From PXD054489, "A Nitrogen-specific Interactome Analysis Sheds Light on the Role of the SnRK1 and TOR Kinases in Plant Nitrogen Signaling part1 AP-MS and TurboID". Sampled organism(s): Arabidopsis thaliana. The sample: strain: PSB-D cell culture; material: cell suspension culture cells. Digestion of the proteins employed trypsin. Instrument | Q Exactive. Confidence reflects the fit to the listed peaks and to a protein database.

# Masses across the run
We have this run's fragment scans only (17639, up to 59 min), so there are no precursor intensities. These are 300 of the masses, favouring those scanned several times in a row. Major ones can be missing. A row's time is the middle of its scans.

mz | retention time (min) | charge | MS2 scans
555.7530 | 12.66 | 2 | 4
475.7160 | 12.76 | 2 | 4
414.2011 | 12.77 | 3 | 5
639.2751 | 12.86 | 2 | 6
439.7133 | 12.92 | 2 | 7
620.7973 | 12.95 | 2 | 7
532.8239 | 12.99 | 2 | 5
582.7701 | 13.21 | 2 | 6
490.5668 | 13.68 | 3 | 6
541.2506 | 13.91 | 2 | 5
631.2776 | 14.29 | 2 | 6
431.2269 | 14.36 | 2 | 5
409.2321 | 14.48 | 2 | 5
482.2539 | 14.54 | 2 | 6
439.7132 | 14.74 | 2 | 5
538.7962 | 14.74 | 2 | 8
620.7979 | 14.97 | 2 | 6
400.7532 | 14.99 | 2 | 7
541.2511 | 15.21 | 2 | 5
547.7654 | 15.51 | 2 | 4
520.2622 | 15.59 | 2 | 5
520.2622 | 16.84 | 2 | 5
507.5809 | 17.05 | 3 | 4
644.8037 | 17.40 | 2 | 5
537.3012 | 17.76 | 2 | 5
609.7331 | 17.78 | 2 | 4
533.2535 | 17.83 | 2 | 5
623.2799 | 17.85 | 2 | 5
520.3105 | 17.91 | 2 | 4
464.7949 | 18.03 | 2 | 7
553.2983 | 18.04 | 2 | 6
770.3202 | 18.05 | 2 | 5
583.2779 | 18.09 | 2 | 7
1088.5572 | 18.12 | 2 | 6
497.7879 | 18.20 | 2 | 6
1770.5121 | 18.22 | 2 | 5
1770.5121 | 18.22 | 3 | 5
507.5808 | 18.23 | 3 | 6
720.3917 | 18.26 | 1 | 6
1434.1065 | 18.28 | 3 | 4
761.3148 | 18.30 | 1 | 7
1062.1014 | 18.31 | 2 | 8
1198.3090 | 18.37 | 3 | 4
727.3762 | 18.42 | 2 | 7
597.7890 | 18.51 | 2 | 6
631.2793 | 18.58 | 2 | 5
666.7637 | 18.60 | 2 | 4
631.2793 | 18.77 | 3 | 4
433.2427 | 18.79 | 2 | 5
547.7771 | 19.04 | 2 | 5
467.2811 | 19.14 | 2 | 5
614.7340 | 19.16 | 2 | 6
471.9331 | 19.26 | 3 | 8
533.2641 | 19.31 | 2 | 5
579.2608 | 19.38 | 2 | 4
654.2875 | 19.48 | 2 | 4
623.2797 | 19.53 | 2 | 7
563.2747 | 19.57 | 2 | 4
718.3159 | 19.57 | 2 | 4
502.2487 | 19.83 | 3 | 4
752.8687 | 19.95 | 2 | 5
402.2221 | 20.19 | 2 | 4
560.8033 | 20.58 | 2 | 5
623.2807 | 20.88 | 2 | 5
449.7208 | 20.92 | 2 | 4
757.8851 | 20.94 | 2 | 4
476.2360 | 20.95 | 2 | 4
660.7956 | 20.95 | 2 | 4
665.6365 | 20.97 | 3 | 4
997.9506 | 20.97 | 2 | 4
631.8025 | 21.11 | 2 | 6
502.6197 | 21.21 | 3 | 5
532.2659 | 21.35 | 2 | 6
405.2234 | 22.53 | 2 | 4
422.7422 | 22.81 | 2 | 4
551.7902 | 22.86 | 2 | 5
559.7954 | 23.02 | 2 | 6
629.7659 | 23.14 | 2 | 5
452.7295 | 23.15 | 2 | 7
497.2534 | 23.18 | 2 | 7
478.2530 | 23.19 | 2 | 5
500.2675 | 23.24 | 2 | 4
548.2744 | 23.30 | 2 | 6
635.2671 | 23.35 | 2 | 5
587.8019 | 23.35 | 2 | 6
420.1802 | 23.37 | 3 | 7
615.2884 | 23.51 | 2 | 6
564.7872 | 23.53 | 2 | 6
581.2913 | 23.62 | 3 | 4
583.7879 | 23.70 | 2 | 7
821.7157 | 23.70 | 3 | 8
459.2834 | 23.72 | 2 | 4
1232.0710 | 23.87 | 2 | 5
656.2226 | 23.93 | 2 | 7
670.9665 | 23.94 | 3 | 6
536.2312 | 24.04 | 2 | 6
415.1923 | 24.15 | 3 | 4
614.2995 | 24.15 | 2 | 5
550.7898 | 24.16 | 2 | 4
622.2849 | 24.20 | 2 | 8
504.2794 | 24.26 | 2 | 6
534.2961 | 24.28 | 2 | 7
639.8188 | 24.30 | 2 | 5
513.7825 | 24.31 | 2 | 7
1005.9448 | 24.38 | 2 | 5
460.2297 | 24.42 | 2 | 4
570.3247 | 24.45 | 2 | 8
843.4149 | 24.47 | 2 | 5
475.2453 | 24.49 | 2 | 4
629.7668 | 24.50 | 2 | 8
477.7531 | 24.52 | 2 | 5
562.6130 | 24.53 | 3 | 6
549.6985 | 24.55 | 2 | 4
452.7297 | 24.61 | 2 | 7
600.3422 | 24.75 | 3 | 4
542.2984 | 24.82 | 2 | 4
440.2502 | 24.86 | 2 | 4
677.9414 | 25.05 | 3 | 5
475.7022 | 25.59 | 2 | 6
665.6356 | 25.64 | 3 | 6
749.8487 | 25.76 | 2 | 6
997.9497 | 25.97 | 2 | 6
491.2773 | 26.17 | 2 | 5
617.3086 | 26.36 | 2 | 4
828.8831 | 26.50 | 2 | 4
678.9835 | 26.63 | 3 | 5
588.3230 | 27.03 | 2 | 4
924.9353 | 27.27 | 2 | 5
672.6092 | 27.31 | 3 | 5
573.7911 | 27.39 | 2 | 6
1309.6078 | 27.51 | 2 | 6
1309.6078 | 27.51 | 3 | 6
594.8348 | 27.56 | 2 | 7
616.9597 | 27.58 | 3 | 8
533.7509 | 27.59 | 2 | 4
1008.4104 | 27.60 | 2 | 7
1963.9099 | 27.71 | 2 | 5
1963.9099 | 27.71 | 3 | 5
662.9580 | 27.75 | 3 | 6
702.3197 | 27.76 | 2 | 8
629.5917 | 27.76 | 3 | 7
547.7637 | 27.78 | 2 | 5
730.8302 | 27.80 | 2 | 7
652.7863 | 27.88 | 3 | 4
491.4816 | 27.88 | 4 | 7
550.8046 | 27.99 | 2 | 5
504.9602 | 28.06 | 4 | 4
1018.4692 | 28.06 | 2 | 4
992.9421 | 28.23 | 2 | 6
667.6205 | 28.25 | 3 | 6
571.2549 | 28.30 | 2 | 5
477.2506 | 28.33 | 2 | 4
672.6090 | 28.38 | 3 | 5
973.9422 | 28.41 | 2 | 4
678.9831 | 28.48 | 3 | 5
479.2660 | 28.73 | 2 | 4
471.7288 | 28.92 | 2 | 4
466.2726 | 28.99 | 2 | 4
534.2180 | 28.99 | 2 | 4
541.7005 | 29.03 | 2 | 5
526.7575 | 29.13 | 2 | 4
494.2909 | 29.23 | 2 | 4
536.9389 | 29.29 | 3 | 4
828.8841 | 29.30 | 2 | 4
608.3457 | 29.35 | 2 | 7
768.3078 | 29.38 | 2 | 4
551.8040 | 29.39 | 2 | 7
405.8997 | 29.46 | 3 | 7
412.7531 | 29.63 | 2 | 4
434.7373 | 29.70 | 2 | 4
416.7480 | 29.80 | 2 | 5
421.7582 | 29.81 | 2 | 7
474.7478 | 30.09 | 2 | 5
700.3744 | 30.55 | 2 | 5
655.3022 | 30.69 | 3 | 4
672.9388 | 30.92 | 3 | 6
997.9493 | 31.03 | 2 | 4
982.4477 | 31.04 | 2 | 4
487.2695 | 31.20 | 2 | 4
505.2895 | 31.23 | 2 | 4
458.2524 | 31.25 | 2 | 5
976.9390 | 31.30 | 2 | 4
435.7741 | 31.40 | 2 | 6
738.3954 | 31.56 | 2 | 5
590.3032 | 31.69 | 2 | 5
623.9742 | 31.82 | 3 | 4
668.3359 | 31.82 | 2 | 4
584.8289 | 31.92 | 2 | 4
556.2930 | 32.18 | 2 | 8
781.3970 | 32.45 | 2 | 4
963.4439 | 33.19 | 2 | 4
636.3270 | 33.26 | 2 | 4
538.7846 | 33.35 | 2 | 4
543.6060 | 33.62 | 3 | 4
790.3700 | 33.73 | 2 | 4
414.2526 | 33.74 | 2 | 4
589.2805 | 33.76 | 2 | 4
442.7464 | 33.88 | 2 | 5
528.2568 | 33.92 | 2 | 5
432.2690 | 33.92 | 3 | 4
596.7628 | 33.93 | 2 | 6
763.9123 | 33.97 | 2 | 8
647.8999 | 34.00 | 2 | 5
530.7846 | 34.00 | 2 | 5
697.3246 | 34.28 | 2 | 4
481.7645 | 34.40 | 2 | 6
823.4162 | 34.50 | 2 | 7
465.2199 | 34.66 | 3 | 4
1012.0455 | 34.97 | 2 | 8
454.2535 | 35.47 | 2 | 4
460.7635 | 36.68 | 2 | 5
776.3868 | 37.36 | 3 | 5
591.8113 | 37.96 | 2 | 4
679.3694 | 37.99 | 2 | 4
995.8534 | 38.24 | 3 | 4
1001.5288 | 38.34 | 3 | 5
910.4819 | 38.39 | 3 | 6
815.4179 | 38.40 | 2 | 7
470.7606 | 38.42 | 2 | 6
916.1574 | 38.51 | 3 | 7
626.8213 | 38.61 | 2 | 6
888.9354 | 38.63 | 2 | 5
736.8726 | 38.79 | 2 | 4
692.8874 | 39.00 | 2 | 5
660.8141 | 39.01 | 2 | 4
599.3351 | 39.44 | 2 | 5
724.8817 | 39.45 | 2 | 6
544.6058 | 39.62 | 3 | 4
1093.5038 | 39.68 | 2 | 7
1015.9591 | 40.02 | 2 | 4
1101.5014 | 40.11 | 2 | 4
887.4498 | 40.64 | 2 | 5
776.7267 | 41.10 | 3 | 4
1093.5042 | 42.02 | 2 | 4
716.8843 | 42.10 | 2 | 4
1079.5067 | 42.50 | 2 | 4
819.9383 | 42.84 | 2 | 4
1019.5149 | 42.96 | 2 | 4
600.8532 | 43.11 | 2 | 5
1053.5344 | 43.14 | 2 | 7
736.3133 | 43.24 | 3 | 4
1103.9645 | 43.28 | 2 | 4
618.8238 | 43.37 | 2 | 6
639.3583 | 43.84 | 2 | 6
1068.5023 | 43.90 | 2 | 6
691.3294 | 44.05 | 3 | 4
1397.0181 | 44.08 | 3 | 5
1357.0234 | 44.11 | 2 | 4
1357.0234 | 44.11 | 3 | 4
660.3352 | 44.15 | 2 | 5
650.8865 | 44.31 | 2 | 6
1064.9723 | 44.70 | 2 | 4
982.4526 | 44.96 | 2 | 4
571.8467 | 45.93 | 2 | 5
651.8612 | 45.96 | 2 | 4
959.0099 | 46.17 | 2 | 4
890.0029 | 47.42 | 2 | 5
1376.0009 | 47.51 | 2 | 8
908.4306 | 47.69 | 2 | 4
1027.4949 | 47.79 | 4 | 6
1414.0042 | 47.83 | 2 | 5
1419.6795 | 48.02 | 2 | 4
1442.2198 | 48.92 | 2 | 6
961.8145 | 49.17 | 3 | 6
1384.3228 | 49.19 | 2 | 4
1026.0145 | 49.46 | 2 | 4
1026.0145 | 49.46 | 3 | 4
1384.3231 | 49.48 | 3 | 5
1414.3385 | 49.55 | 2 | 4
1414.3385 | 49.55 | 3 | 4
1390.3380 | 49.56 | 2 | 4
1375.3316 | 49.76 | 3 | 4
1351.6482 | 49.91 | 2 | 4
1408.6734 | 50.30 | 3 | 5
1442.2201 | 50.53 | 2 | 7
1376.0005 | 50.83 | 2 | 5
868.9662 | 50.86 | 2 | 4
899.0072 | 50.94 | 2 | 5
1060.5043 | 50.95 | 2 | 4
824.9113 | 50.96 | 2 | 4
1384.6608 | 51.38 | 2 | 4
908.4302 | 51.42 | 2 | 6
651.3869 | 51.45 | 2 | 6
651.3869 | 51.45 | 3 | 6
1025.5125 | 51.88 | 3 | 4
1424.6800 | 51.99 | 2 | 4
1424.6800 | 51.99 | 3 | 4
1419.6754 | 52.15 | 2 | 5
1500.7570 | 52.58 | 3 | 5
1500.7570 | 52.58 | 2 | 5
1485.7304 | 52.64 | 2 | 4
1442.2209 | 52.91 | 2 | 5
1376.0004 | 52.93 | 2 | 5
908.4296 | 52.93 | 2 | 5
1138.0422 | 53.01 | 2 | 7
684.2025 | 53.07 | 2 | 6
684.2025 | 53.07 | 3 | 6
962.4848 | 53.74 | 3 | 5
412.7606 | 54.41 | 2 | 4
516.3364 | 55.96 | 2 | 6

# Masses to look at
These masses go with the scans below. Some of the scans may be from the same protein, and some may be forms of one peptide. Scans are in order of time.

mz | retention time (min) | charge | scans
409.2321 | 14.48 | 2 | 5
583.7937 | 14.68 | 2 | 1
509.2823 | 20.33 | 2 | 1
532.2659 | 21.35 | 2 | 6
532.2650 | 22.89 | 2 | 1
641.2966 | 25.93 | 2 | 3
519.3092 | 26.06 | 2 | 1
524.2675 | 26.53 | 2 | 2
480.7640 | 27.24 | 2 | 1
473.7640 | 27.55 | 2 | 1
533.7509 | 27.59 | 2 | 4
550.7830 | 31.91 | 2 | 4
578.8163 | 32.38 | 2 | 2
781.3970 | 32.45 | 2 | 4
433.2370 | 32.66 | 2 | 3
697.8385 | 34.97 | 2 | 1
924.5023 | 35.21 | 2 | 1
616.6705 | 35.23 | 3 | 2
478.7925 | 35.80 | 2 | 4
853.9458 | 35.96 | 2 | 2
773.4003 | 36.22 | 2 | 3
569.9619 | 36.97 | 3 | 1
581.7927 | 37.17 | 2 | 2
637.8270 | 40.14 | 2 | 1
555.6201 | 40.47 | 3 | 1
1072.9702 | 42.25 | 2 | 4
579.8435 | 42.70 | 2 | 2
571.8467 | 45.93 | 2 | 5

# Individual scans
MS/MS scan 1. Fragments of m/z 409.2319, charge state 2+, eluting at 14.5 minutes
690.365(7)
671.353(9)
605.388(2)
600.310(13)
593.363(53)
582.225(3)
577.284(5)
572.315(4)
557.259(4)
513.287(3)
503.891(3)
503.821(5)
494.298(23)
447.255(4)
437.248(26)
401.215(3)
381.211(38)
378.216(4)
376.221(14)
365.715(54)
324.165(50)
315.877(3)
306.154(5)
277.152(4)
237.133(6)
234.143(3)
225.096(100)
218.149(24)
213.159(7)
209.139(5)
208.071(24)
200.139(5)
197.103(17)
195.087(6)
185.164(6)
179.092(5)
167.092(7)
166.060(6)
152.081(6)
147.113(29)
Peptide call: SHVIYAK (0.99)
Protein: Acetyl-CoA carboxylase 2 (ACC2, F4I1L3)
Assignments: 147.113 y1, 185.164 internal VI-CO, 197.103 a2, 200.139 y2-H2O, 209.139 internal HV-CO, 213.159 internal VI, 218.149 y2, 225.096 b2, 237.133 internal HV, 277.152 internal IY, 306.154 b3-H2O, 324.165 b3, 365.715 y6++, 376.221 internal VIY, 381.211 y3, 437.248 b4, 447.255 internal VIYA, 494.298 y4, 572.315 a5, 593.363 y5, 600.310 b5, 671.353 b6

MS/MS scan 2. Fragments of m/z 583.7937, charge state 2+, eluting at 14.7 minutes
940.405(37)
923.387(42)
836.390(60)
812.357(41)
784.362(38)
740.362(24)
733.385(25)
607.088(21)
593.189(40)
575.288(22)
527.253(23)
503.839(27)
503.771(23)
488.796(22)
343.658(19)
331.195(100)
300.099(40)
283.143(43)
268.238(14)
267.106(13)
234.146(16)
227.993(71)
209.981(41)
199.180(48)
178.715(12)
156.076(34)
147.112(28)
Peptide call: LLQNDHDPSK (0.99)
Protein: Acetyl-CoA carboxylase 2 (ACC2, F4I1L3) (or a close relative)
Assignments: 147.112 y1, 199.180 a2, 234.146 y2, 283.143 y5-H2O++, 331.195 y3, 527.253 y9++, 575.288 precursor-NH3++, 812.357 y7, 836.390 b7, 923.387 y8-NH3, 940.405 y8

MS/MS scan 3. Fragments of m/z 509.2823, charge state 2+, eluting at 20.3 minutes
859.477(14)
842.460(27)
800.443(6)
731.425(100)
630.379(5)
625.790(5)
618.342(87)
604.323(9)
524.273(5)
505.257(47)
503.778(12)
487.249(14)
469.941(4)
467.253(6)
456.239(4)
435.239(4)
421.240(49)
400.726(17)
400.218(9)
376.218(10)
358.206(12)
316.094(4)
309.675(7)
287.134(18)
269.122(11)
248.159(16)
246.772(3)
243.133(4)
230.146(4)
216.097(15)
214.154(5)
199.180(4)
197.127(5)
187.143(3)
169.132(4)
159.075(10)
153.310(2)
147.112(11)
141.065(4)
Peptide call: ASQLLEQTK (0.99)
Protein: Acetyl-CoA carboxylase 2 (ACC2, F4I1L3) (or a close relative)
Assignments: 141.065 b2-H2O, 147.112 y1, 159.075 b2, 216.097 internal SQ, 230.146 y2-H2O, 243.133 internal LE, 248.159 y2, 269.122 b3-H2O, 287.134 b3, 309.675 y5++, 358.206 y3-H2O, 376.218 y3, 400.218 b4, 421.240 y7-H2O++, 487.249 y4-H2O, 505.257 y4, 618.342 y5, 731.425 y6, 842.460 y7-NH3, 859.477 y7

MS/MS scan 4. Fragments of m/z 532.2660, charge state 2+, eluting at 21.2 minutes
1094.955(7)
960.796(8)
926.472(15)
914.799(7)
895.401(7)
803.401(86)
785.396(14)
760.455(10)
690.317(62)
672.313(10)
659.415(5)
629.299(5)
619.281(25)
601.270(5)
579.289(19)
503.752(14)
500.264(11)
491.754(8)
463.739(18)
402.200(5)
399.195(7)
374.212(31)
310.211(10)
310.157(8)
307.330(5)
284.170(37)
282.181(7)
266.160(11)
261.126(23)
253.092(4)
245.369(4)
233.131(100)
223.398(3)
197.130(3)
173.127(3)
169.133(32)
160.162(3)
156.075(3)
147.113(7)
Peptide call: M(ox)ILAGYDHK (0.99)
Protein: Acetyl-CoA carboxylase 2 (ACC2, F4I1L3)
Assignments: 147.113 y1, 197.130 b2-CH4SO, 233.131 a2, 253.092 internal DH, 261.126 b2, 266.160 y2-H2O, 284.170 y2, 310.211 b3-CH4SO, 374.212 b3, 399.195 y3, 402.200 y7++, 500.264 precursor-CH4SO++, 601.270 y5-H2O, 619.281 y5, 672.313 y6-H2O, 690.317 y6, 785.396 y7-H2O, 803.401 y7

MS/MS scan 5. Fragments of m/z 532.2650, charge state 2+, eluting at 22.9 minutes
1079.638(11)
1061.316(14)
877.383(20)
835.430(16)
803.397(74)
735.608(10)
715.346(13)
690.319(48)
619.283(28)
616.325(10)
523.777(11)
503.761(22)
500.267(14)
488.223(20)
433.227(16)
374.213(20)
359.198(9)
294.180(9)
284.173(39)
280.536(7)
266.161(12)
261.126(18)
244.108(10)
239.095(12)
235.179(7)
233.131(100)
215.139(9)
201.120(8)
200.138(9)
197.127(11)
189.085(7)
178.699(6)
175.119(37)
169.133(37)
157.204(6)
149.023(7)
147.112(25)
The same precursor as scan 4, but 2 min later. Recurring here: that scan's b2, b3, y1, y2, y5, y6 and y7.
Peptide call: M(ox)ILAGYDHK (0.99)
Protein: Acetyl-CoA carboxylase 2 (ACC2, F4I1L3)
Assignments: 147.112 y1, 197.127 b2-CH4SO, 233.131 a2, 261.126 b2, 266.161 y2-H2O, 284.173 y2, 374.213 b3, 500.267 precursor-CH4SO++, 619.283 y5, 690.319 y6, 803.397 y7

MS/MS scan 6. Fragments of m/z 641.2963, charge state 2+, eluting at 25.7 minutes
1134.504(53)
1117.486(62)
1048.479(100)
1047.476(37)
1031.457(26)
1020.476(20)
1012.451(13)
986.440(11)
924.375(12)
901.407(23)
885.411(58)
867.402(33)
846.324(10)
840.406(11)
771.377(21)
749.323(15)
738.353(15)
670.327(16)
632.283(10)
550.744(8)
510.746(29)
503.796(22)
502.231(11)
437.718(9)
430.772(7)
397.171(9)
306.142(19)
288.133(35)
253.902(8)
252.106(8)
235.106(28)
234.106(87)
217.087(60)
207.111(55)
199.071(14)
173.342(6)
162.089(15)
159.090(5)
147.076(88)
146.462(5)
Peptide call: FSALNHTNYSQ (0.99)
Protein: Acetyl-CoA carboxylase 2 (ACC2, F4I1L3)
Assignments: 147.076 y1, 207.111 a2, 234.106 y2, 235.106 b2, 252.106 internal NH, 288.133 b3-H2O, 306.142 b3, 397.171 y3, 632.283 precursor-H2O++, 670.327 b6, 749.323 y6, 771.377 b7, 846.324 y7-NH3, 867.402 b8-H2O, 885.411 b8, 1020.476 a9, 1031.457 b9-NH3, 1047.476 y9, 1048.479 b9, 1117.486 b10-H2O, 1134.504 y10

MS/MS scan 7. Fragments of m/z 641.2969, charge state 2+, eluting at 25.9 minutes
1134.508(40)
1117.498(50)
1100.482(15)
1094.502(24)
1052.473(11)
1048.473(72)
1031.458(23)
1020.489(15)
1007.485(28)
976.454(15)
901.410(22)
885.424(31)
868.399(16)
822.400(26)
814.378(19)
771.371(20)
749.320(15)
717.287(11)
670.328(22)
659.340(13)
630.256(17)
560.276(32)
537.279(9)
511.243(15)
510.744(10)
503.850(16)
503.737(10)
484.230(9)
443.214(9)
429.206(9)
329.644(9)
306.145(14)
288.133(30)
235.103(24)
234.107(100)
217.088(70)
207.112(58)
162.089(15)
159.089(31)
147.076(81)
The same precursor as scan 6 and at about the same time. Recurring here: scan 6's b6, b7, b8, b9, y1, y2, y6 and y10.
Peptide call: FSALNHTNYSQ (0.99)
Protein: Acetyl-CoA carboxylase 2 (ACC2, F4I1L3)
Assignments: 147.076 y1, 207.112 a2, 234.107 y2, 235.103 b2, 288.133 b3-H2O, 306.145 b3, 443.214 b8++, 670.328 b6, 749.320 y6, 771.371 b7, 868.399 b8-NH3, 885.424 b8, 976.454 y8, 1020.489 a9, 1031.458 b9-NH3, 1048.473 b9, 1117.498 b10-H2O, 1134.508 y10

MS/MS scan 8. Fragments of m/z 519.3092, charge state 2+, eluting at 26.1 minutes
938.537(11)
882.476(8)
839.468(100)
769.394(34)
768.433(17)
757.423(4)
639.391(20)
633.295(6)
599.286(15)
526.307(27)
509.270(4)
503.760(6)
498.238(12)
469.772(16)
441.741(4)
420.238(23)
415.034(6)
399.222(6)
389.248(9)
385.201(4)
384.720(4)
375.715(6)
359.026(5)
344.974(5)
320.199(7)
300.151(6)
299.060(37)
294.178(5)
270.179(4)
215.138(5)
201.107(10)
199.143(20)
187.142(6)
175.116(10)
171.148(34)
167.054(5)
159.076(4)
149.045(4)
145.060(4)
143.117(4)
Peptide call: VVAEIHTLR (0.99)
Protein: Acetyl-CoA carboxylase 2 (ACC2, F4I1L3) (or a close relative)
Assignments: 171.148 a2, 175.116 y1, 187.142 internal TL-CO, 199.143 b2, 215.138 internal TL, 270.179 b3, 320.199 y5++, 384.720 y6++, 389.248 y3, 399.222 b4, 420.238 y7++, 469.772 y8++, 526.307 y4, 639.391 y5, 768.433 y6, 839.468 y7, 938.537 y8

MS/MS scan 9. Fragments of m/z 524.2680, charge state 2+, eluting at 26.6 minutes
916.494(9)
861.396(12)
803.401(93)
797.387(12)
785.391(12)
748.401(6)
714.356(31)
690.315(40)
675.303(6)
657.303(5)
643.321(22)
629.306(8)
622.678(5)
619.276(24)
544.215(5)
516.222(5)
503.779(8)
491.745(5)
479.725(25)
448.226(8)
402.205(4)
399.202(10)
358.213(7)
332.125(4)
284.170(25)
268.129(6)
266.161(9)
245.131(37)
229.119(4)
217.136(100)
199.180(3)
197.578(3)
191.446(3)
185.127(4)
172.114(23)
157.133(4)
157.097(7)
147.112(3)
Compared with scan 5, the neutral mass is about 15.99 Da lighter. Shared peaks include that scan's y1, y2, y5, y6 and y7. Moved by the same mass: that scan's b2 to 245.131, b3 to 358.213.
Peptide call: MILAGYDHK (0.99)
Protein: Acetyl-CoA carboxylase 2 (ACC2, F4I1L3)
Assignments: 147.112 y1, 157.133 internal LA-CO, 185.127 internal LA, 217.136 a2, 245.131 b2, 266.161 y2-H2O, 284.170 y2, 358.213 b3, 399.202 y3, 402.205 y7++, 619.276 y5, 690.315 y6, 785.391 y7-H2O, 803.401 y7, 916.494 y8

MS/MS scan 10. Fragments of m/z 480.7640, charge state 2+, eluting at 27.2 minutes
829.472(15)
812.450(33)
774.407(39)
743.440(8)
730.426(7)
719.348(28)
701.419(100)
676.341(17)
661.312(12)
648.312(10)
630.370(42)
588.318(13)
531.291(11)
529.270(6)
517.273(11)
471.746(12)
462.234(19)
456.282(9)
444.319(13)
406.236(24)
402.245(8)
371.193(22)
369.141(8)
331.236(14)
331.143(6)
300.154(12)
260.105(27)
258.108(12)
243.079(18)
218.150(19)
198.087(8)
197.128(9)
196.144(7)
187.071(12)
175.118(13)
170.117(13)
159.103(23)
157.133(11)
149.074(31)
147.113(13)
Peptide call: MQAGELIAK (0.99)
Protein: Acetyl-CoA carboxylase 2 (ACC2, F4I1L3)
Assignments: 147.113 y1, 187.071 internal GE, 218.150 y2, 243.079 b2-NH3, 258.108 internal AGE, 260.105 b2, 300.154 internal GEL, 331.143 b3, 331.236 y3, 371.193 internal AGEL, 406.236 y8-H2O++, 444.319 y4, 701.419 y7, 812.450 y8-NH3, 829.472 y8

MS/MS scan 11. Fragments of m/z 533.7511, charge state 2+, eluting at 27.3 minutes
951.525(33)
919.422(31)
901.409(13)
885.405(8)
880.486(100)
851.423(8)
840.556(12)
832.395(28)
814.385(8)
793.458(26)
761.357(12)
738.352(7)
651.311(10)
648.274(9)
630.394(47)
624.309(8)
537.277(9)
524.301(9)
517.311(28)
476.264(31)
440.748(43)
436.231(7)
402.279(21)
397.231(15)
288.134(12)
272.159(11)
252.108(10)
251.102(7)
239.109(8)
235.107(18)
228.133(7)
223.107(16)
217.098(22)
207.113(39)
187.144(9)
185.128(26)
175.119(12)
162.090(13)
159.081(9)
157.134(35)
Relative to scan 6, the neutral mass is about 215.09 Da lighter. Recurring here: that scan's b2 and b8. Shifted by that mass: that scan's y9 to 832.395 (y7 here), y10 to 919.422 (y8 here).
Peptide call: FSALNHTNY (0.99)
Protein: Acetyl-CoA carboxylase 2 (ACC2, F4I1L3)
Assignments: 207.113 a2, 217.098 b2-H2O, 235.107 b2, 272.159 internal SAL, 288.134 b3-H2O, 436.231 internal ALNH, 648.274 y5, 761.357 y6, 814.385 y7-H2O, 832.395 y7, 885.405 b8, 901.409 y8-H2O, 919.422 y8

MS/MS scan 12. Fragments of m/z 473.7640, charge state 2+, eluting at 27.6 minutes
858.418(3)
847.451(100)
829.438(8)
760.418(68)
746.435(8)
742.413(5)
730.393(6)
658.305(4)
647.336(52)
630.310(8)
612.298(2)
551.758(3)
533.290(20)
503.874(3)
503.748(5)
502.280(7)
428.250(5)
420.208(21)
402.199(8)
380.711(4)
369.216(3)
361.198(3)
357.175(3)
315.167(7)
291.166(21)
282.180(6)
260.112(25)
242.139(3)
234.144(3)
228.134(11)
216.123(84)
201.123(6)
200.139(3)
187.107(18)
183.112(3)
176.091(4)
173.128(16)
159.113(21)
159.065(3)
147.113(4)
Peptide call: VSLNIEGSK (0.99)
Protein: Acetyl-CoA carboxylase 2 (ACC2, F4I1L3) (or a close relative)
Assignments: 147.113 y1, 159.113 a2, 173.128 internal SL-CO, 183.112 internal SL-H2O, 187.107 b2, 200.139 internal LN-CO, 201.123 internal SL, 228.134 internal LN, 234.144 y2, 282.180 b3-H2O, 291.166 y3, 315.167 y6-H2O++, 357.175 internal NIE, 380.711 y7++, 402.199 y4-H2O, 420.208 y4, 428.250 internal SLNI, 533.290 y5, 630.310 y6-NH3, 647.336 y6, 742.413 y7-H2O, 760.418 y7, 829.438 y8-H2O, 847.451 y8

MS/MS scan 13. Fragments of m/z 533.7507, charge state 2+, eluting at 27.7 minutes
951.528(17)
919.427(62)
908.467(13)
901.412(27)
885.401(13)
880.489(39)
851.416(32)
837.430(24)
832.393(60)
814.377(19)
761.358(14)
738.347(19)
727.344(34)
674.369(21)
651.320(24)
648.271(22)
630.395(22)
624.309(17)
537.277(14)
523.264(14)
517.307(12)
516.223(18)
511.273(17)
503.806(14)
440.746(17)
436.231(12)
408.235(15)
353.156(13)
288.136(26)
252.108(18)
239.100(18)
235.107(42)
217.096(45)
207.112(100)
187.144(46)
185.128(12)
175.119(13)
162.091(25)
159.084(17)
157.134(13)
Same precursor as scan 11 and at about the same time. The peaks in common include scan 11's b2, y5, y6, y7 and y8.
Peptide call: FSALNHTNY (0.99)
Protein: Acetyl-CoA carboxylase 2 (ACC2, F4I1L3)
Assignments: 157.134 internal AL-CO, 185.128 internal AL, 207.112 a2, 217.096 b2-H2O, 235.107 b2, 252.108 internal NH, 288.136 b3-H2O, 353.156 internal NHT, 436.231 internal ALNH, 516.223 y4-H2O, 648.271 y5, 761.358 y6, 814.377 y7-H2O, 832.393 y7, 901.412 y8-H2O, 919.427 y8

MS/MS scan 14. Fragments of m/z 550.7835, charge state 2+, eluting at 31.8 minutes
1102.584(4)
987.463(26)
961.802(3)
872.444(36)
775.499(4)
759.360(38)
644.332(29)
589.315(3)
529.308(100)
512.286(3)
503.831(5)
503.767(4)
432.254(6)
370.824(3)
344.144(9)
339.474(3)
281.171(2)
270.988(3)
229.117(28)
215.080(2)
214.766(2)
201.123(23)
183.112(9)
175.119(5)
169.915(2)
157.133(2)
Peptide call: LDLDDPSAVR (0.99)
Protein: Acetyl-CoA carboxylase 2 (ACC2, F4I1L3) (or a close relative)
Assignments: 175.119 y1, 201.123 a2, 229.117 b2, 344.144 internal DLD, 432.254 y4, 512.286 y5-NH3, 529.308 y5, 644.332 y6, 759.360 y7, 872.444 y8, 987.463 y9

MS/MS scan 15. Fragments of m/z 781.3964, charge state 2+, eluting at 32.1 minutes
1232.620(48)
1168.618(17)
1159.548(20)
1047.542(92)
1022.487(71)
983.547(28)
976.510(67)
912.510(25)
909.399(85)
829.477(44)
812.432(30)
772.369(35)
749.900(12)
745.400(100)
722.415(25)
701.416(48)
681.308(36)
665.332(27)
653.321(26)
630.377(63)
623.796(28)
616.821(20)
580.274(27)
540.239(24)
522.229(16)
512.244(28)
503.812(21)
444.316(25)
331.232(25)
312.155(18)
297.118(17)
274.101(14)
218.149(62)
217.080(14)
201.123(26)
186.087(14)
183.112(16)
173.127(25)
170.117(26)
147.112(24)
Compared with scan 10, this peptide measures about 601.26 Da heavier. The peaks in common include scan 10's y1, y2, y3, y4, y7 and y8.
Peptide call: LSEGQAM(ox)QAGELIAK (0.99)
Protein: Acetyl-CoA carboxylase 2 (ACC2, F4I1L3)
Assignments: 147.112 y1, 173.127 a2, 183.112 b2-H2O, 186.087 internal GQ, 201.123 b2, 217.080 internal SE, 218.149 y2, 274.101 internal SEG, 312.155 b3-H2O, 331.232 y3, 444.316 y4, 616.821 y12++, 630.377 y6, 701.416 y7, 829.477 y8, 912.510 y9-CH4SO, 976.510 y9, 983.547 y10-CH4SO, 1047.542 y10, 1232.620 y12
Likely co-fragmented peptide: SLDSHIEDQFASGR, 2+, precursor 781.37. Ions: 540.239 b5, 653.321 b6, 665.332 y6, 909.399 y8, 1022.487 y9, 1159.548 y10

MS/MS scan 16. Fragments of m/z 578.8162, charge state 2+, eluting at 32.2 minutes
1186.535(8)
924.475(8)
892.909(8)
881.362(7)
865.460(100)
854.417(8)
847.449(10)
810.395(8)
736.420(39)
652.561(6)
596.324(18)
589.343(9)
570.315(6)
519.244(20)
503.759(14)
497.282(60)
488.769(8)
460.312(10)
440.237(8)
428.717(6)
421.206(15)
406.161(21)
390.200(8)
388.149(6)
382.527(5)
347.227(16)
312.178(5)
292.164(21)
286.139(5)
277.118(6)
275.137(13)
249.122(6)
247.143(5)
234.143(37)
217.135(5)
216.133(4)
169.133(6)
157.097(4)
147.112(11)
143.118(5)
Peptide call: YKEFEIISK (0.99)
Protein: Acetyl-CoA carboxylase 2 (ACC2, F4I1L3)
Assignments: 147.112 y1, 216.133 y2-H2O, 234.143 y2, 249.122 internal EF-CO, 275.137 b2-NH3, 277.118 internal EF, 292.164 b2, 347.227 y3, 388.149 internal EFE-H2O, 390.200 internal FEI, 406.161 internal EFE, 421.206 b3, 460.312 y4, 488.769 y8-NH3++, 497.282 y8++, 519.244 internal EFEI, 736.420 y6, 810.395 b6, 847.449 y7-H2O, 865.460 y7

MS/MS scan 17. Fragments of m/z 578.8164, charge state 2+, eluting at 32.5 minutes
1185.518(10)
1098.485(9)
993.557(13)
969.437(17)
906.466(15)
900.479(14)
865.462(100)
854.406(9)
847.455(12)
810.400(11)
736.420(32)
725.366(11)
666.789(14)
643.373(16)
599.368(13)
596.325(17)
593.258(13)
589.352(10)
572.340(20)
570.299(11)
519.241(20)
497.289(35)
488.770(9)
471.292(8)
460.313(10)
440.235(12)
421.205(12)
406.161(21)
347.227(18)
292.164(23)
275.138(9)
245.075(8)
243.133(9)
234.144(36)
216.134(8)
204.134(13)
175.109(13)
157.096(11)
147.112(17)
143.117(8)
Same precursor as scan 16 and at about the same time. Recurring here: that scan's b3, b6, y1, y2, y3, y4, y6 and y7.
Peptide call: YKEFEIISK (0.99)
Protein: Acetyl-CoA carboxylase 2 (ACC2, F4I1L3)
Assignments: 147.112 y1, 216.134 y2-H2O, 234.144 y2, 243.133 internal EI, 275.138 b2-NH3, 292.164 b2, 347.227 y3, 406.161 internal EFE, 421.205 b3, 460.313 y4, 488.770 y8-NH3++, 519.241 internal EFEI, 570.299 precursor-NH3++, 589.352 y5, 736.420 y6, 810.400 b6, 847.455 y7-H2O, 865.462 y7, 993.557 y8
Likely co-fragmented peptide: VGIEFSEDEEGVQHR, 3+, precursor 577.60. Ions: 157.096 b2, 440.235 y3, 596.325 y5, 725.366 y6, 854.406 y7, 969.437 y8

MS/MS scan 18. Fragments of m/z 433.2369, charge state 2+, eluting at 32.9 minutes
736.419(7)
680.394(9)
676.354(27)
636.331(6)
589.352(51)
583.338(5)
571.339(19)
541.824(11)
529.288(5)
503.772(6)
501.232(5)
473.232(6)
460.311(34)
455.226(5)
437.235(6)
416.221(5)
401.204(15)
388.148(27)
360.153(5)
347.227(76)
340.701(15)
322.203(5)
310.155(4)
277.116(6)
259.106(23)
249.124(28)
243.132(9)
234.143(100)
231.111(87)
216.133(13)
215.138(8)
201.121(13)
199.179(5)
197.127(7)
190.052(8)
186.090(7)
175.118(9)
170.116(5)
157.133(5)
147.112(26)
Relative to scan 16, the neutral mass is about 291.16 Da lighter. The peaks in common include scan 16's y1, y2, y3, y4 and y6.
Peptide call: EFEIISK (0.99)
Protein: Acetyl-CoA carboxylase 2 (ACC2, F4I1L3)
Assignments: 147.112 y1, 201.121 internal IS, 215.138 internal EI-CO, 216.133 y2-H2O, 234.143 y2, 243.132 internal EI, 249.124 a2, 259.106 b2-H2O, 277.116 b2, 347.227 y3, 388.148 b3-H2O, 460.311 y4, 501.232 b4-H2O, 571.339 y5-H2O, 589.352 y5, 736.419 y6

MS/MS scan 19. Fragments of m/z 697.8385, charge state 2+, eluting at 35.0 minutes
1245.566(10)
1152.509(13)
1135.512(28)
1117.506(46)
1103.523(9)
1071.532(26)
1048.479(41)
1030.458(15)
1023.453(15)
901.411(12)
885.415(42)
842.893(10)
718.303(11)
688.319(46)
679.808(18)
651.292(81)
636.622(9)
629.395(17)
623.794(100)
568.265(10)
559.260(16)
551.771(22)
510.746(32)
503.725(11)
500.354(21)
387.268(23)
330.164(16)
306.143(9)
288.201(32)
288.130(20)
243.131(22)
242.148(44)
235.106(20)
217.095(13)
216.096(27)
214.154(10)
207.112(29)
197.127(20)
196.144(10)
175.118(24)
Relative to scan 7, this peptide measures about 113.08 Da heavier. The peaks in common include that scan's b2, b3, b8 and b9.
Peptide call: FSALNHTNYSQL (0.90)
Protein: Acetyl-CoA carboxylase 2 (ACC2, F4I1L3)
Assignments: 207.112 a2, 217.095 b2-H2O, 235.106 b2, 242.148 y2-H2O, 243.131 y2-NH3, 288.130 b3-H2O, 306.143 b3, 330.164 y3-NH3, 559.260 b10-H2O++, 568.265 b10++, 885.415 b8, 1048.479 b9, 1117.506 b10-H2O, 1135.512 b10, 1245.566 b11-H2O

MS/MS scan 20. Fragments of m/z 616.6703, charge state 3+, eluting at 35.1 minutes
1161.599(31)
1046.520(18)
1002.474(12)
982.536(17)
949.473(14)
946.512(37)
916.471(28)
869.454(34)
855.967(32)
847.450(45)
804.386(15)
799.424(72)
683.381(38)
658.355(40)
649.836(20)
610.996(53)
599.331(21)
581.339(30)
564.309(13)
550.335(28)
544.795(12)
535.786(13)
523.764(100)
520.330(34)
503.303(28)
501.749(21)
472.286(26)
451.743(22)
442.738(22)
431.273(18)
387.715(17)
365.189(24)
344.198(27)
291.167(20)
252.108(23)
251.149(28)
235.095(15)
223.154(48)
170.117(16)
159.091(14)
Peptide call: HISLVHSQVSLNIEGSK (0.99)
Protein: Acetyl-CoA carboxylase 2 (ACC2, F4I1L3) (or a close relative)
Assignments: 223.154 a2, 251.149 b2, 291.167 y3, 344.198 b6++, 387.715 b7++, 442.738 b8-H2O++, 451.743 b8++, 535.786 b10-H2O++, 544.795 b10++, 550.335 b5, 610.996 precursor-NH3+++, 649.836 y12++, 658.355 b12++, 799.424 y15++, 847.450 y8, 855.967 y16++, 946.512 y9, 1161.599 y11

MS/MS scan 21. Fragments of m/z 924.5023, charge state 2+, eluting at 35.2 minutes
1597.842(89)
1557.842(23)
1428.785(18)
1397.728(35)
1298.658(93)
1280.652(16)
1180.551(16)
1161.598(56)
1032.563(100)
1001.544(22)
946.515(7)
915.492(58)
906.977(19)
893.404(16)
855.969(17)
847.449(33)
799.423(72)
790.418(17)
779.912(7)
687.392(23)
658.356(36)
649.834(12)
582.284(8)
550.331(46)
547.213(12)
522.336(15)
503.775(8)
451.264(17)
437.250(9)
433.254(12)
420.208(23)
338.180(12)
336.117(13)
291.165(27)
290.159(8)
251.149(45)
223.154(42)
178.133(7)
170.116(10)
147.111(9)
Same neutral mass as scan 20, at another charge and at about the same time. Recurring here: that scan's b12++, y3, y8, y9, y11, y12++, y15++ and y16++.
Peptide call: HISLVHSQVSLNIEGSK (0.99)
Protein: Acetyl-CoA carboxylase 2 (ACC2, F4I1L3) (or a close relative)
Assignments: 147.111 y1, 223.154 a2, 251.149 b2, 291.165 y3, 338.180 b3, 420.208 y4, 433.254 b4-H2O, 437.250 internal SLVH, 451.264 b4, 522.336 a5, 550.331 b5, 649.834 y12++, 658.356 b12++, 687.392 b6, 790.418 y15-H2O++, 799.423 y15++, 847.449 y8, 855.969 y16++, 915.492 precursor-H2O++, 946.515 y9, 1001.544 b9, 1161.598 y11, 1280.652 y12-H2O, 1298.658 y12, 1397.728 y13, 1428.785 b13, 1557.842 b14, 1597.842 y15

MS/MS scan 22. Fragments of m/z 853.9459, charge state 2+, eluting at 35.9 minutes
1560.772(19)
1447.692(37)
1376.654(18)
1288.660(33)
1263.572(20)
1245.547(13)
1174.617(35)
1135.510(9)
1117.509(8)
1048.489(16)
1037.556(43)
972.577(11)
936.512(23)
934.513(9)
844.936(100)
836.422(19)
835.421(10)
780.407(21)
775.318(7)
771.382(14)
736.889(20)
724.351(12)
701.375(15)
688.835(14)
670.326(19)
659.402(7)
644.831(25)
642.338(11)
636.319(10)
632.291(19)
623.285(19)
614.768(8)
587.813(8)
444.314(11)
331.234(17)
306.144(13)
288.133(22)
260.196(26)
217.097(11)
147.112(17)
Relative to scan 19, the neutral mass is about 312.21 Da heavier. Shared peaks include scan 19's b3, b9 and b10.
Peptide call: FSALNHTNYSQLALK (0.99)
Protein: Acetyl-CoA carboxylase 2 (ACC2, F4I1L3)
Assignments: 147.112 y1, 217.097 b2-H2O, 260.196 y2, 288.133 b3-H2O, 306.144 b3, 331.234 y3, 444.314 y4, 587.813 y10++, 623.285 b11-H2O++, 632.291 b11++, 636.319 y11-NH3++, 642.338 a6, 644.831 y11++, 659.402 y6, 670.326 b6, 688.835 b12++, 701.375 y12++, 724.351 b13++, 736.889 y13++, 771.382 b7, 780.407 y14++, 844.936 precursor-H2O++, 936.512 y8, 1037.556 y9, 1048.489 b9, 1117.509 b10-H2O, 1135.510 b10, 1174.617 y10, 1245.547 b11-H2O, 1263.572 b11, 1288.660 y11, 1376.654 b12, 1447.692 b13, 1560.772 b14

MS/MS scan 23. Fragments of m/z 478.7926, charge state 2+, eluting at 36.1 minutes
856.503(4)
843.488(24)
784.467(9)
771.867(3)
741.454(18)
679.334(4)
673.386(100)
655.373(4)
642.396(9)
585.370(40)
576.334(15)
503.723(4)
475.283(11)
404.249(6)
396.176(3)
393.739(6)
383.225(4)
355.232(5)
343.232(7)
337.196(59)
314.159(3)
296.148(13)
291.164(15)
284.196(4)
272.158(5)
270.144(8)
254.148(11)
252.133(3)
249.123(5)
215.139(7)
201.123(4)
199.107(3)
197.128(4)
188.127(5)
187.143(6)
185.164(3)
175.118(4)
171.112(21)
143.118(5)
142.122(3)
Peptide call: LGLPTAISGK (0.99)
Protein: Acetyl-CoA carboxylase 2 (ACC2, F4I1L3)
Assignments: 143.118 a2, 171.112 b2, 199.107 internal PT, 201.123 internal IS, 252.133 internal PTA-H2O, 254.148 internal AIS-H2O, 270.144 internal PTA, 272.158 internal AIS, 284.196 b3, 291.164 y3, 337.196 y7++, 383.225 internal LPTA, 393.739 y8++, 404.249 y4, 475.283 y5, 576.334 y6, 655.373 y7-H2O, 673.386 y7, 843.488 y9

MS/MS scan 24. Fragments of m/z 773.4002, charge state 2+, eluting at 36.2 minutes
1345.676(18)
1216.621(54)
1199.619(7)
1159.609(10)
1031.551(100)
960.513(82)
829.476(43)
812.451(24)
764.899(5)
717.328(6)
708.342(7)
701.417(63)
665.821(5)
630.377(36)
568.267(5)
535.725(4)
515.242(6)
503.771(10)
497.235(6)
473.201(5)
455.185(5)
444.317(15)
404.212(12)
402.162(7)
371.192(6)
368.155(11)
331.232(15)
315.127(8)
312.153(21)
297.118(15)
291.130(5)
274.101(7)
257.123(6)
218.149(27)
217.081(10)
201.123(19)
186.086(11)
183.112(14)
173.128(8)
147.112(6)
Compared with scan 15, this peptide measures about 15.99 Da lighter. The peaks in common include that scan's b2, y1, y2, y3, y4, y6, y7 and y8. Shifted by that mass: that scan's y9 to 960.513, y10 to 1031.551, y12 to 1216.621.
Peptide call: LSEGQAMQAGELIAK (0.99)
Protein: Acetyl-CoA carboxylase 2 (ACC2, F4I1L3)
Assignments: 147.112 y1, 173.128 a2, 183.112 b2-H2O, 186.086 internal GQ, 201.123 b2, 217.081 internal SE, 218.149 y2, 257.123 internal GQA, 274.101 internal SEG, 297.118 internal EGQ-H2O, 312.153 b3-H2O, 315.127 internal EGQ, 331.232 y3, 371.192 internal AGEL, 402.162 internal SEGQ, 444.317 y4, 497.235 b5-H2O, 515.242 b5, 568.267 b6-H2O, 630.377 y6, 701.417 y7, 708.342 y14-NH3++, 812.451 y8-NH3, 829.476 y8, 960.513 y9, 1031.551 y10, 1159.609 y11, 1216.621 y12, 1345.676 y13

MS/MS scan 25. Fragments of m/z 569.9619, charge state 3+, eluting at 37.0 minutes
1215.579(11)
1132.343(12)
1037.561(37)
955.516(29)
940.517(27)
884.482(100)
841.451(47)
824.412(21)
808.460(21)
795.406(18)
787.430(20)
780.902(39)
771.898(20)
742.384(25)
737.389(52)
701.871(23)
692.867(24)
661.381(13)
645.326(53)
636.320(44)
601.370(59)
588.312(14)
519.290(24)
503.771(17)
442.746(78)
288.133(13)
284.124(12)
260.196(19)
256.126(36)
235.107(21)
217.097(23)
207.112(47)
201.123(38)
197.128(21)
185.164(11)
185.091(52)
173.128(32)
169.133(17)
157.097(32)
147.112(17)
Against scan 22, the neutral mass is about 0.99 Da heavier. Recurring here: scan 22's y1, y2 and y9. Moved by the same mass, divided by the ion's charge: scan 22's y11++ to 645.326, y12++ to 701.871, y13++ to 737.389, y14++ to 780.902.
Peptide call: FSALN(deam)HTNYSQLALK (0.80); or FSALNHTN(deam)YSQLALK (0.10)
Positional isomers that this scan does not fully resolve.
Protein: Acetyl-CoA carboxylase 2 (ACC2, F4I1L3)
Assignments for the leading candidate: 147.112 y1, 207.112 a2, 217.097 b2-H2O, 235.107 b2, 260.196 y2, 288.133 b3-H2O, 636.320 y11-H2O++, 645.326 y11++, 692.867 y12-H2O++, 701.871 y12++, 737.389 y13++, 771.898 y14-H2O++, 780.902 y14++, 1037.561 y9

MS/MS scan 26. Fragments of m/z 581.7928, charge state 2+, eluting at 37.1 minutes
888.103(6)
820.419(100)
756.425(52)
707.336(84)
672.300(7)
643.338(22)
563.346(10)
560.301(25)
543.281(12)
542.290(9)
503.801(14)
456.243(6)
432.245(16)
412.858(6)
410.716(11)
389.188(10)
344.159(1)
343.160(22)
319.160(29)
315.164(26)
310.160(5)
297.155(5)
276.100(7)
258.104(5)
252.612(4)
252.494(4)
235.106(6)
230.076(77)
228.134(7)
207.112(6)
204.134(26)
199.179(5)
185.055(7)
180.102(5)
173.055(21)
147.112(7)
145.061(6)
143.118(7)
Peptide call: DGGLLM(ox)QLDGK (0.99)
Protein: Acetyl-CoA carboxylase 2 (ACC2, F4I1L3) (or a close relative)
Assignments: 145.061 a2, 147.112 y1, 173.055 b2, 204.134 y2, 228.134 internal GGL, 230.076 b3, 276.100 internal M(ox)Q, 315.164 a4, 319.160 y3, 343.160 b4, 410.716 y7++, 432.245 y4, 456.243 b5, 542.290 y5-H2O, 543.281 y5-NH3, 560.301 y5, 643.338 y6-CH4SO, 707.336 y6, 756.425 y7-CH4SO, 820.419 y7

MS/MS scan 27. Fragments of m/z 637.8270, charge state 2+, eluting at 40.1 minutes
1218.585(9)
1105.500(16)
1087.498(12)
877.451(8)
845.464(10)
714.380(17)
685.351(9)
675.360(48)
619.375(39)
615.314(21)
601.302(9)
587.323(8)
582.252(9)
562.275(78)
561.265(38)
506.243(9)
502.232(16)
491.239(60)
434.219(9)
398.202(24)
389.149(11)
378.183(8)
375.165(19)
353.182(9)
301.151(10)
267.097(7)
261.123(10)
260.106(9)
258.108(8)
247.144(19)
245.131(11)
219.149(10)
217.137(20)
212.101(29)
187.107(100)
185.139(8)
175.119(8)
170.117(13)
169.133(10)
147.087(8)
Peptide call: LMEQLVYPNPA (0.99)
Protein: Acetyl-CoA carboxylase 2 (ACC2, F4I1L3) (or a close relative)
Assignments: 187.107 y2, 217.137 a2, 245.131 b2, 301.151 y3, 375.165 internal YPN, 389.149 internal MEQ, 398.202 y4, 502.232 b4, 561.265 y5, 587.323 a5, 615.314 b5, 714.380 b6, 877.451 b7

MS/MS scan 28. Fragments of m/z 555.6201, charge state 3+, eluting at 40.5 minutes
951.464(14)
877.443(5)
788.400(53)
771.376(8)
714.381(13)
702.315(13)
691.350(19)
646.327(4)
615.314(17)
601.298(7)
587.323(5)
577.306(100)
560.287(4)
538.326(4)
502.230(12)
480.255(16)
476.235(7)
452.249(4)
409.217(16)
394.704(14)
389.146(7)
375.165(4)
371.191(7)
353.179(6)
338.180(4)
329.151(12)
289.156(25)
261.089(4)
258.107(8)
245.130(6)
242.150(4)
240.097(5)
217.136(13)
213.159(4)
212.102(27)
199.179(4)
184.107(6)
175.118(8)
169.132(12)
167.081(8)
Compared with scan 27, this peptide measures about 390.20 Da heavier. Shared peaks include scan 27's b2, b4, b5, b6 and b7. Shifted by that mass: that scan's y2 to 577.306 (y5 here), y3 to 691.350 (y6 here), y4 to 788.400 (y7 here), y5 to 951.464 (y8 here).
Peptide call: LMEQLVYPNPAAYR (0.99)
Protein: Acetyl-CoA carboxylase 2 (ACC2, F4I1L3) (or a close relative)
Assignments: 175.118 y1, 184.107 internal PN-CO, 212.102 internal PN, 213.159 internal LV, 217.136 a2, 240.097 internal EQ-H2O, 242.150 internal QL, 245.130 b2, 258.107 internal EQ, 261.089 internal ME, 289.156 y5++, 338.180 y2, 353.179 internal EQL-H2O, 371.191 internal EQL, 375.165 internal YPN, 389.146 internal MEQ, 394.704 y7++, 409.217 y3, 476.235 y8++, 480.255 y4, 502.230 b4, 577.306 y5, 587.323 a5, 615.314 b5, 691.350 y6, 714.381 b6, 771.376 y7-NH3, 788.400 y7, 877.443 b7, 951.464 y8

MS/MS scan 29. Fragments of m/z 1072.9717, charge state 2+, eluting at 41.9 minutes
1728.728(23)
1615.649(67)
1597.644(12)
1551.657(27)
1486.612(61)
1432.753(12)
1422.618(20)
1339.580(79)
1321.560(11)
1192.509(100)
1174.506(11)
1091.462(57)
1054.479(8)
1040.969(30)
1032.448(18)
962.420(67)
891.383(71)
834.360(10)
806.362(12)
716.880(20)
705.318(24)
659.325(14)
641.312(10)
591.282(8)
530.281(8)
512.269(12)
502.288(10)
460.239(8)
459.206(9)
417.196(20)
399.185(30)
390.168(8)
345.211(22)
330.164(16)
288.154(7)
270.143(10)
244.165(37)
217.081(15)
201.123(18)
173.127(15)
Peptide call: SLSELEM(ox)FTEAGENMDTPK (0.99)
Protein: Acetyl-CoA carboxylase 2 (ACC2, F4I1L3)
Assignments: 173.127 a2, 201.123 b2, 217.081 internal SE, 244.165 y2, 270.143 b3-H2O, 288.154 b3, 330.164 internal LSE, 345.211 y3, 390.168 internal LEM(ox), 399.185 b4-H2O, 417.196 b4, 459.206 internal SELE, 460.239 y4, 502.288 a5, 512.269 b5-H2O, 530.281 b5, 591.282 y5, 641.312 b6-H2O, 659.325 b6, 705.318 y6, 806.362 b7, 834.360 y7, 891.383 y8, 962.420 y9, 1040.969 precursor-CH4SO++, 1054.479 b9, 1091.462 y10, 1174.506 y11-H2O, 1192.509 y11, 1321.560 y12-H2O, 1339.580 y12, 1422.618 b13-H2O, 1486.612 y13, 1551.657 y14-CH4SO, 1597.644 y14-H2O, 1615.649 y14, 1728.728 y15

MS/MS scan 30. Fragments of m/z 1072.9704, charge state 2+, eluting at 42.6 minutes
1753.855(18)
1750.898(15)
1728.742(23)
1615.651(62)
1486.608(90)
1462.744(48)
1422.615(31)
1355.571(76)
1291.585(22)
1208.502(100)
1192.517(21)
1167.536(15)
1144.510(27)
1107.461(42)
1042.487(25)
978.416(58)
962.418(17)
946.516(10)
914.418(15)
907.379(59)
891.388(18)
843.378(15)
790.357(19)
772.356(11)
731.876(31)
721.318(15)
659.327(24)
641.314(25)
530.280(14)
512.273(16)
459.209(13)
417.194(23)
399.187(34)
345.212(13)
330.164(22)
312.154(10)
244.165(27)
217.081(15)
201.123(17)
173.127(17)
Same precursor as scan 29. A modification may sit on another residue here, which would move the fragments between the two sites. Recurring here: that scan's b4, b5, b6, y2, y3, y13, y14 and y15.
Peptide call: SLSELEMFTEAGENM(ox)DTPK (0.85); or SLESLEMFTEAGENM(ox)DTPK (0.10)
These differ by one swap of neighbours.
Protein: Acetyl-CoA carboxylase 2 (ACC2, F4I1L3)
Assignments for the leading candidate: 173.127 a2, 201.123 b2, 217.081 internal SE, 244.165 y2, 312.154 internal LSE-H2O, 330.164 internal LSE, 345.212 y3, 399.187 b4-H2O, 417.194 b4, 459.209 internal SELE, 512.273 b5-H2O, 530.280 b5, 641.314 b6-H2O, 659.327 b6, 721.318 y6, 772.356 b7-H2O, 790.357 b7, 843.378 y8-CH4SO, 907.379 y8, 914.418 y9-CH4SO, 978.416 y9, 1107.461 y10, 1144.510 y11-CH4SO, 1167.536 b10, 1208.502 y11, 1355.571 y12, 1422.615 y13-CH4SO, 1486.608 y13, 1615.651 y14, 1728.742 y15

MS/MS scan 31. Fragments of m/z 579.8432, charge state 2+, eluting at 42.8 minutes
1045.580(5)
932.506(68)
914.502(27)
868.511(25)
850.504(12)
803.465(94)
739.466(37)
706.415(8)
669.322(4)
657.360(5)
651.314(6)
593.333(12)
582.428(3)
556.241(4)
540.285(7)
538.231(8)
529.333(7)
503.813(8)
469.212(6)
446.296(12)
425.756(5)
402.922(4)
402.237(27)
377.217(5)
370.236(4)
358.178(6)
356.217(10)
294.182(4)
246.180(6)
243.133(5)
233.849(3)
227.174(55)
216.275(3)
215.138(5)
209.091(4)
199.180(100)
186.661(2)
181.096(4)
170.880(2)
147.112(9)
Peptide call: LIEPLM(ox)SLVK (0.99)
Protein: Acetyl-CoA carboxylase 2 (ACC2, F4I1L3)
Assignments: 147.112 y1, 199.180 a2, 215.138 internal IE-CO, 227.174 b2, 243.133 internal IE, 246.180 y2, 356.217 b3, 358.178 internal PLM(ox), 370.236 y7-CH4SO++, 402.237 y7++, 446.296 y4, 529.333 y5-CH4SO, 593.333 y5, 657.360 internal PLM(ox)SLV, 706.415 y6, 739.466 y7-CH4SO, 803.465 y7, 868.511 y8-CH4SO, 914.502 y8-H2O, 932.506 y8

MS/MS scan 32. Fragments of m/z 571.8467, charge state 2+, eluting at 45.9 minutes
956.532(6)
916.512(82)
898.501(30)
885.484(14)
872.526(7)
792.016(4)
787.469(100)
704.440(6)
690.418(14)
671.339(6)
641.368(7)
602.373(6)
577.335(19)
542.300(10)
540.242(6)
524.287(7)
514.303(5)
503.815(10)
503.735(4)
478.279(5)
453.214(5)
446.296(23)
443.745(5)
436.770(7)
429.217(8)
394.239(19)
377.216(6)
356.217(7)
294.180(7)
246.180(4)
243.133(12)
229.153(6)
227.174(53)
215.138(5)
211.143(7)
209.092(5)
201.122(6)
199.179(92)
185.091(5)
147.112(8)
Against scan 31, the neutral mass is about 15.99 Da lighter. Recurring here: scan 31's b2, b3, y1, y2 and y4. Moved by the same mass, divided by the ion's charge: scan 31's y5 to 577.335, y6 to 690.418, y7 to 787.469, y7++ to 394.239, y8 to 916.512.
Peptide call: LIEPLMSLVK (0.99)
Protein: Acetyl-CoA carboxylase 2 (ACC2, F4I1L3)
Assignments: 147.112 y1, 199.179 a2, 201.122 internal SL, 211.143 internal PL, 215.138 internal IE-CO, 227.174 b2, 229.153 y2-NH3, 243.133 internal IE, 246.180 y2, 356.217 b3, 394.239 y7++, 429.217 internal PLMS, 446.296 y4, 542.300 internal PLMSL, 577.335 y5, 641.368 internal PLMSLV, 690.418 y6, 787.469 y7, 898.501 y8-H2O, 916.512 y8

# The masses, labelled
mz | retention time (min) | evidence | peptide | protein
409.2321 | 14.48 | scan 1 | SHVIYAK | ACC2
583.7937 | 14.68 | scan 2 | LLQNDHDPSK | ACC2 (or a close relative)
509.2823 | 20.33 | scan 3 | ASQLLEQTK | ACC2 (or a close relative)
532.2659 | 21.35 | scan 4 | M(ox)ILAGYDHK | ACC2
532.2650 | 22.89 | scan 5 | M(ox)ILAGYDHK | ACC2
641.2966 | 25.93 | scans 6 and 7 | FSALNHTNYSQ | ACC2
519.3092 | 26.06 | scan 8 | VVAEIHTLR | ACC2 (or a close relative)
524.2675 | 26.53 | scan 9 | MILAGYDHK | ACC2
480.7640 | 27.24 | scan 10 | MQAGELIAK | ACC2
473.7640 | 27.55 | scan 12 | VSLNIEGSK | ACC2 (or a close relative)
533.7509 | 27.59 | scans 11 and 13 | FSALNHTNY | ACC2
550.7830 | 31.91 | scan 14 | LDLDDPSAVR | ACC2 (or a close relative)
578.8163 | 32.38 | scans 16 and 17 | YKEFEIISK | ACC2
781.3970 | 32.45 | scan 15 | LSEGQAM(ox)QAGELIAK | ACC2
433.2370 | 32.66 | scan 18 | EFEIISK | ACC2
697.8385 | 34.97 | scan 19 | FSALNHTNYSQL | ACC2
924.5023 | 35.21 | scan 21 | HISLVHSQVSLNIEGSK | ACC2 (or a close relative)
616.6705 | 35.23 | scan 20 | HISLVHSQVSLNIEGSK | ACC2 (or a close relative)
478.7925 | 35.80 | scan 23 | LGLPTAISGK | ACC2
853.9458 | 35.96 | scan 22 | FSALNHTNYSQLALK | ACC2
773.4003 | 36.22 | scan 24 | LSEGQAMQAGELIAK | ACC2
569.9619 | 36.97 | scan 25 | FSALN(deam)HTNYSQLALK (site uncertain) | ACC2
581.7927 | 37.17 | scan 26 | DGGLLM(ox)QLDGK | ACC2 (or a close relative)
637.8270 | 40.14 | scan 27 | LMEQLVYPNPA | ACC2 (or a close relative)
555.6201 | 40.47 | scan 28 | LMEQLVYPNPAAYR | ACC2 (or a close relative)
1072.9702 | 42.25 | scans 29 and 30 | SLSELEM(ox)FTEAGENMDTPK | ACC2
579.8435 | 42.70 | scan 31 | LIEPLM(ox)SLVK | ACC2
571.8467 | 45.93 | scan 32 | LIEPLMSLVK | ACC2

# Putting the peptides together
- Scans 1, 2, 3, 4, 5, 6, 7, 8, 9, 10, 11, 12, 13, 14, 15, 16, 17, 18, 19, 20, 21, 22, 23, 24, 25, 26, 27, 28, 29, 30, 31 and 32: 22 peptides of Acetyl-CoA carboxylase 2 (ACC2, F4I1L3). These scans cover residues 691-707, 729-755, 771-780, 830-854, 866-875, 889-897, 942-950, 984-993, 1064-1077, 1083-1106 and 1117-1135 of its 2355 residues. 9 of the peptides could also come from a close relative.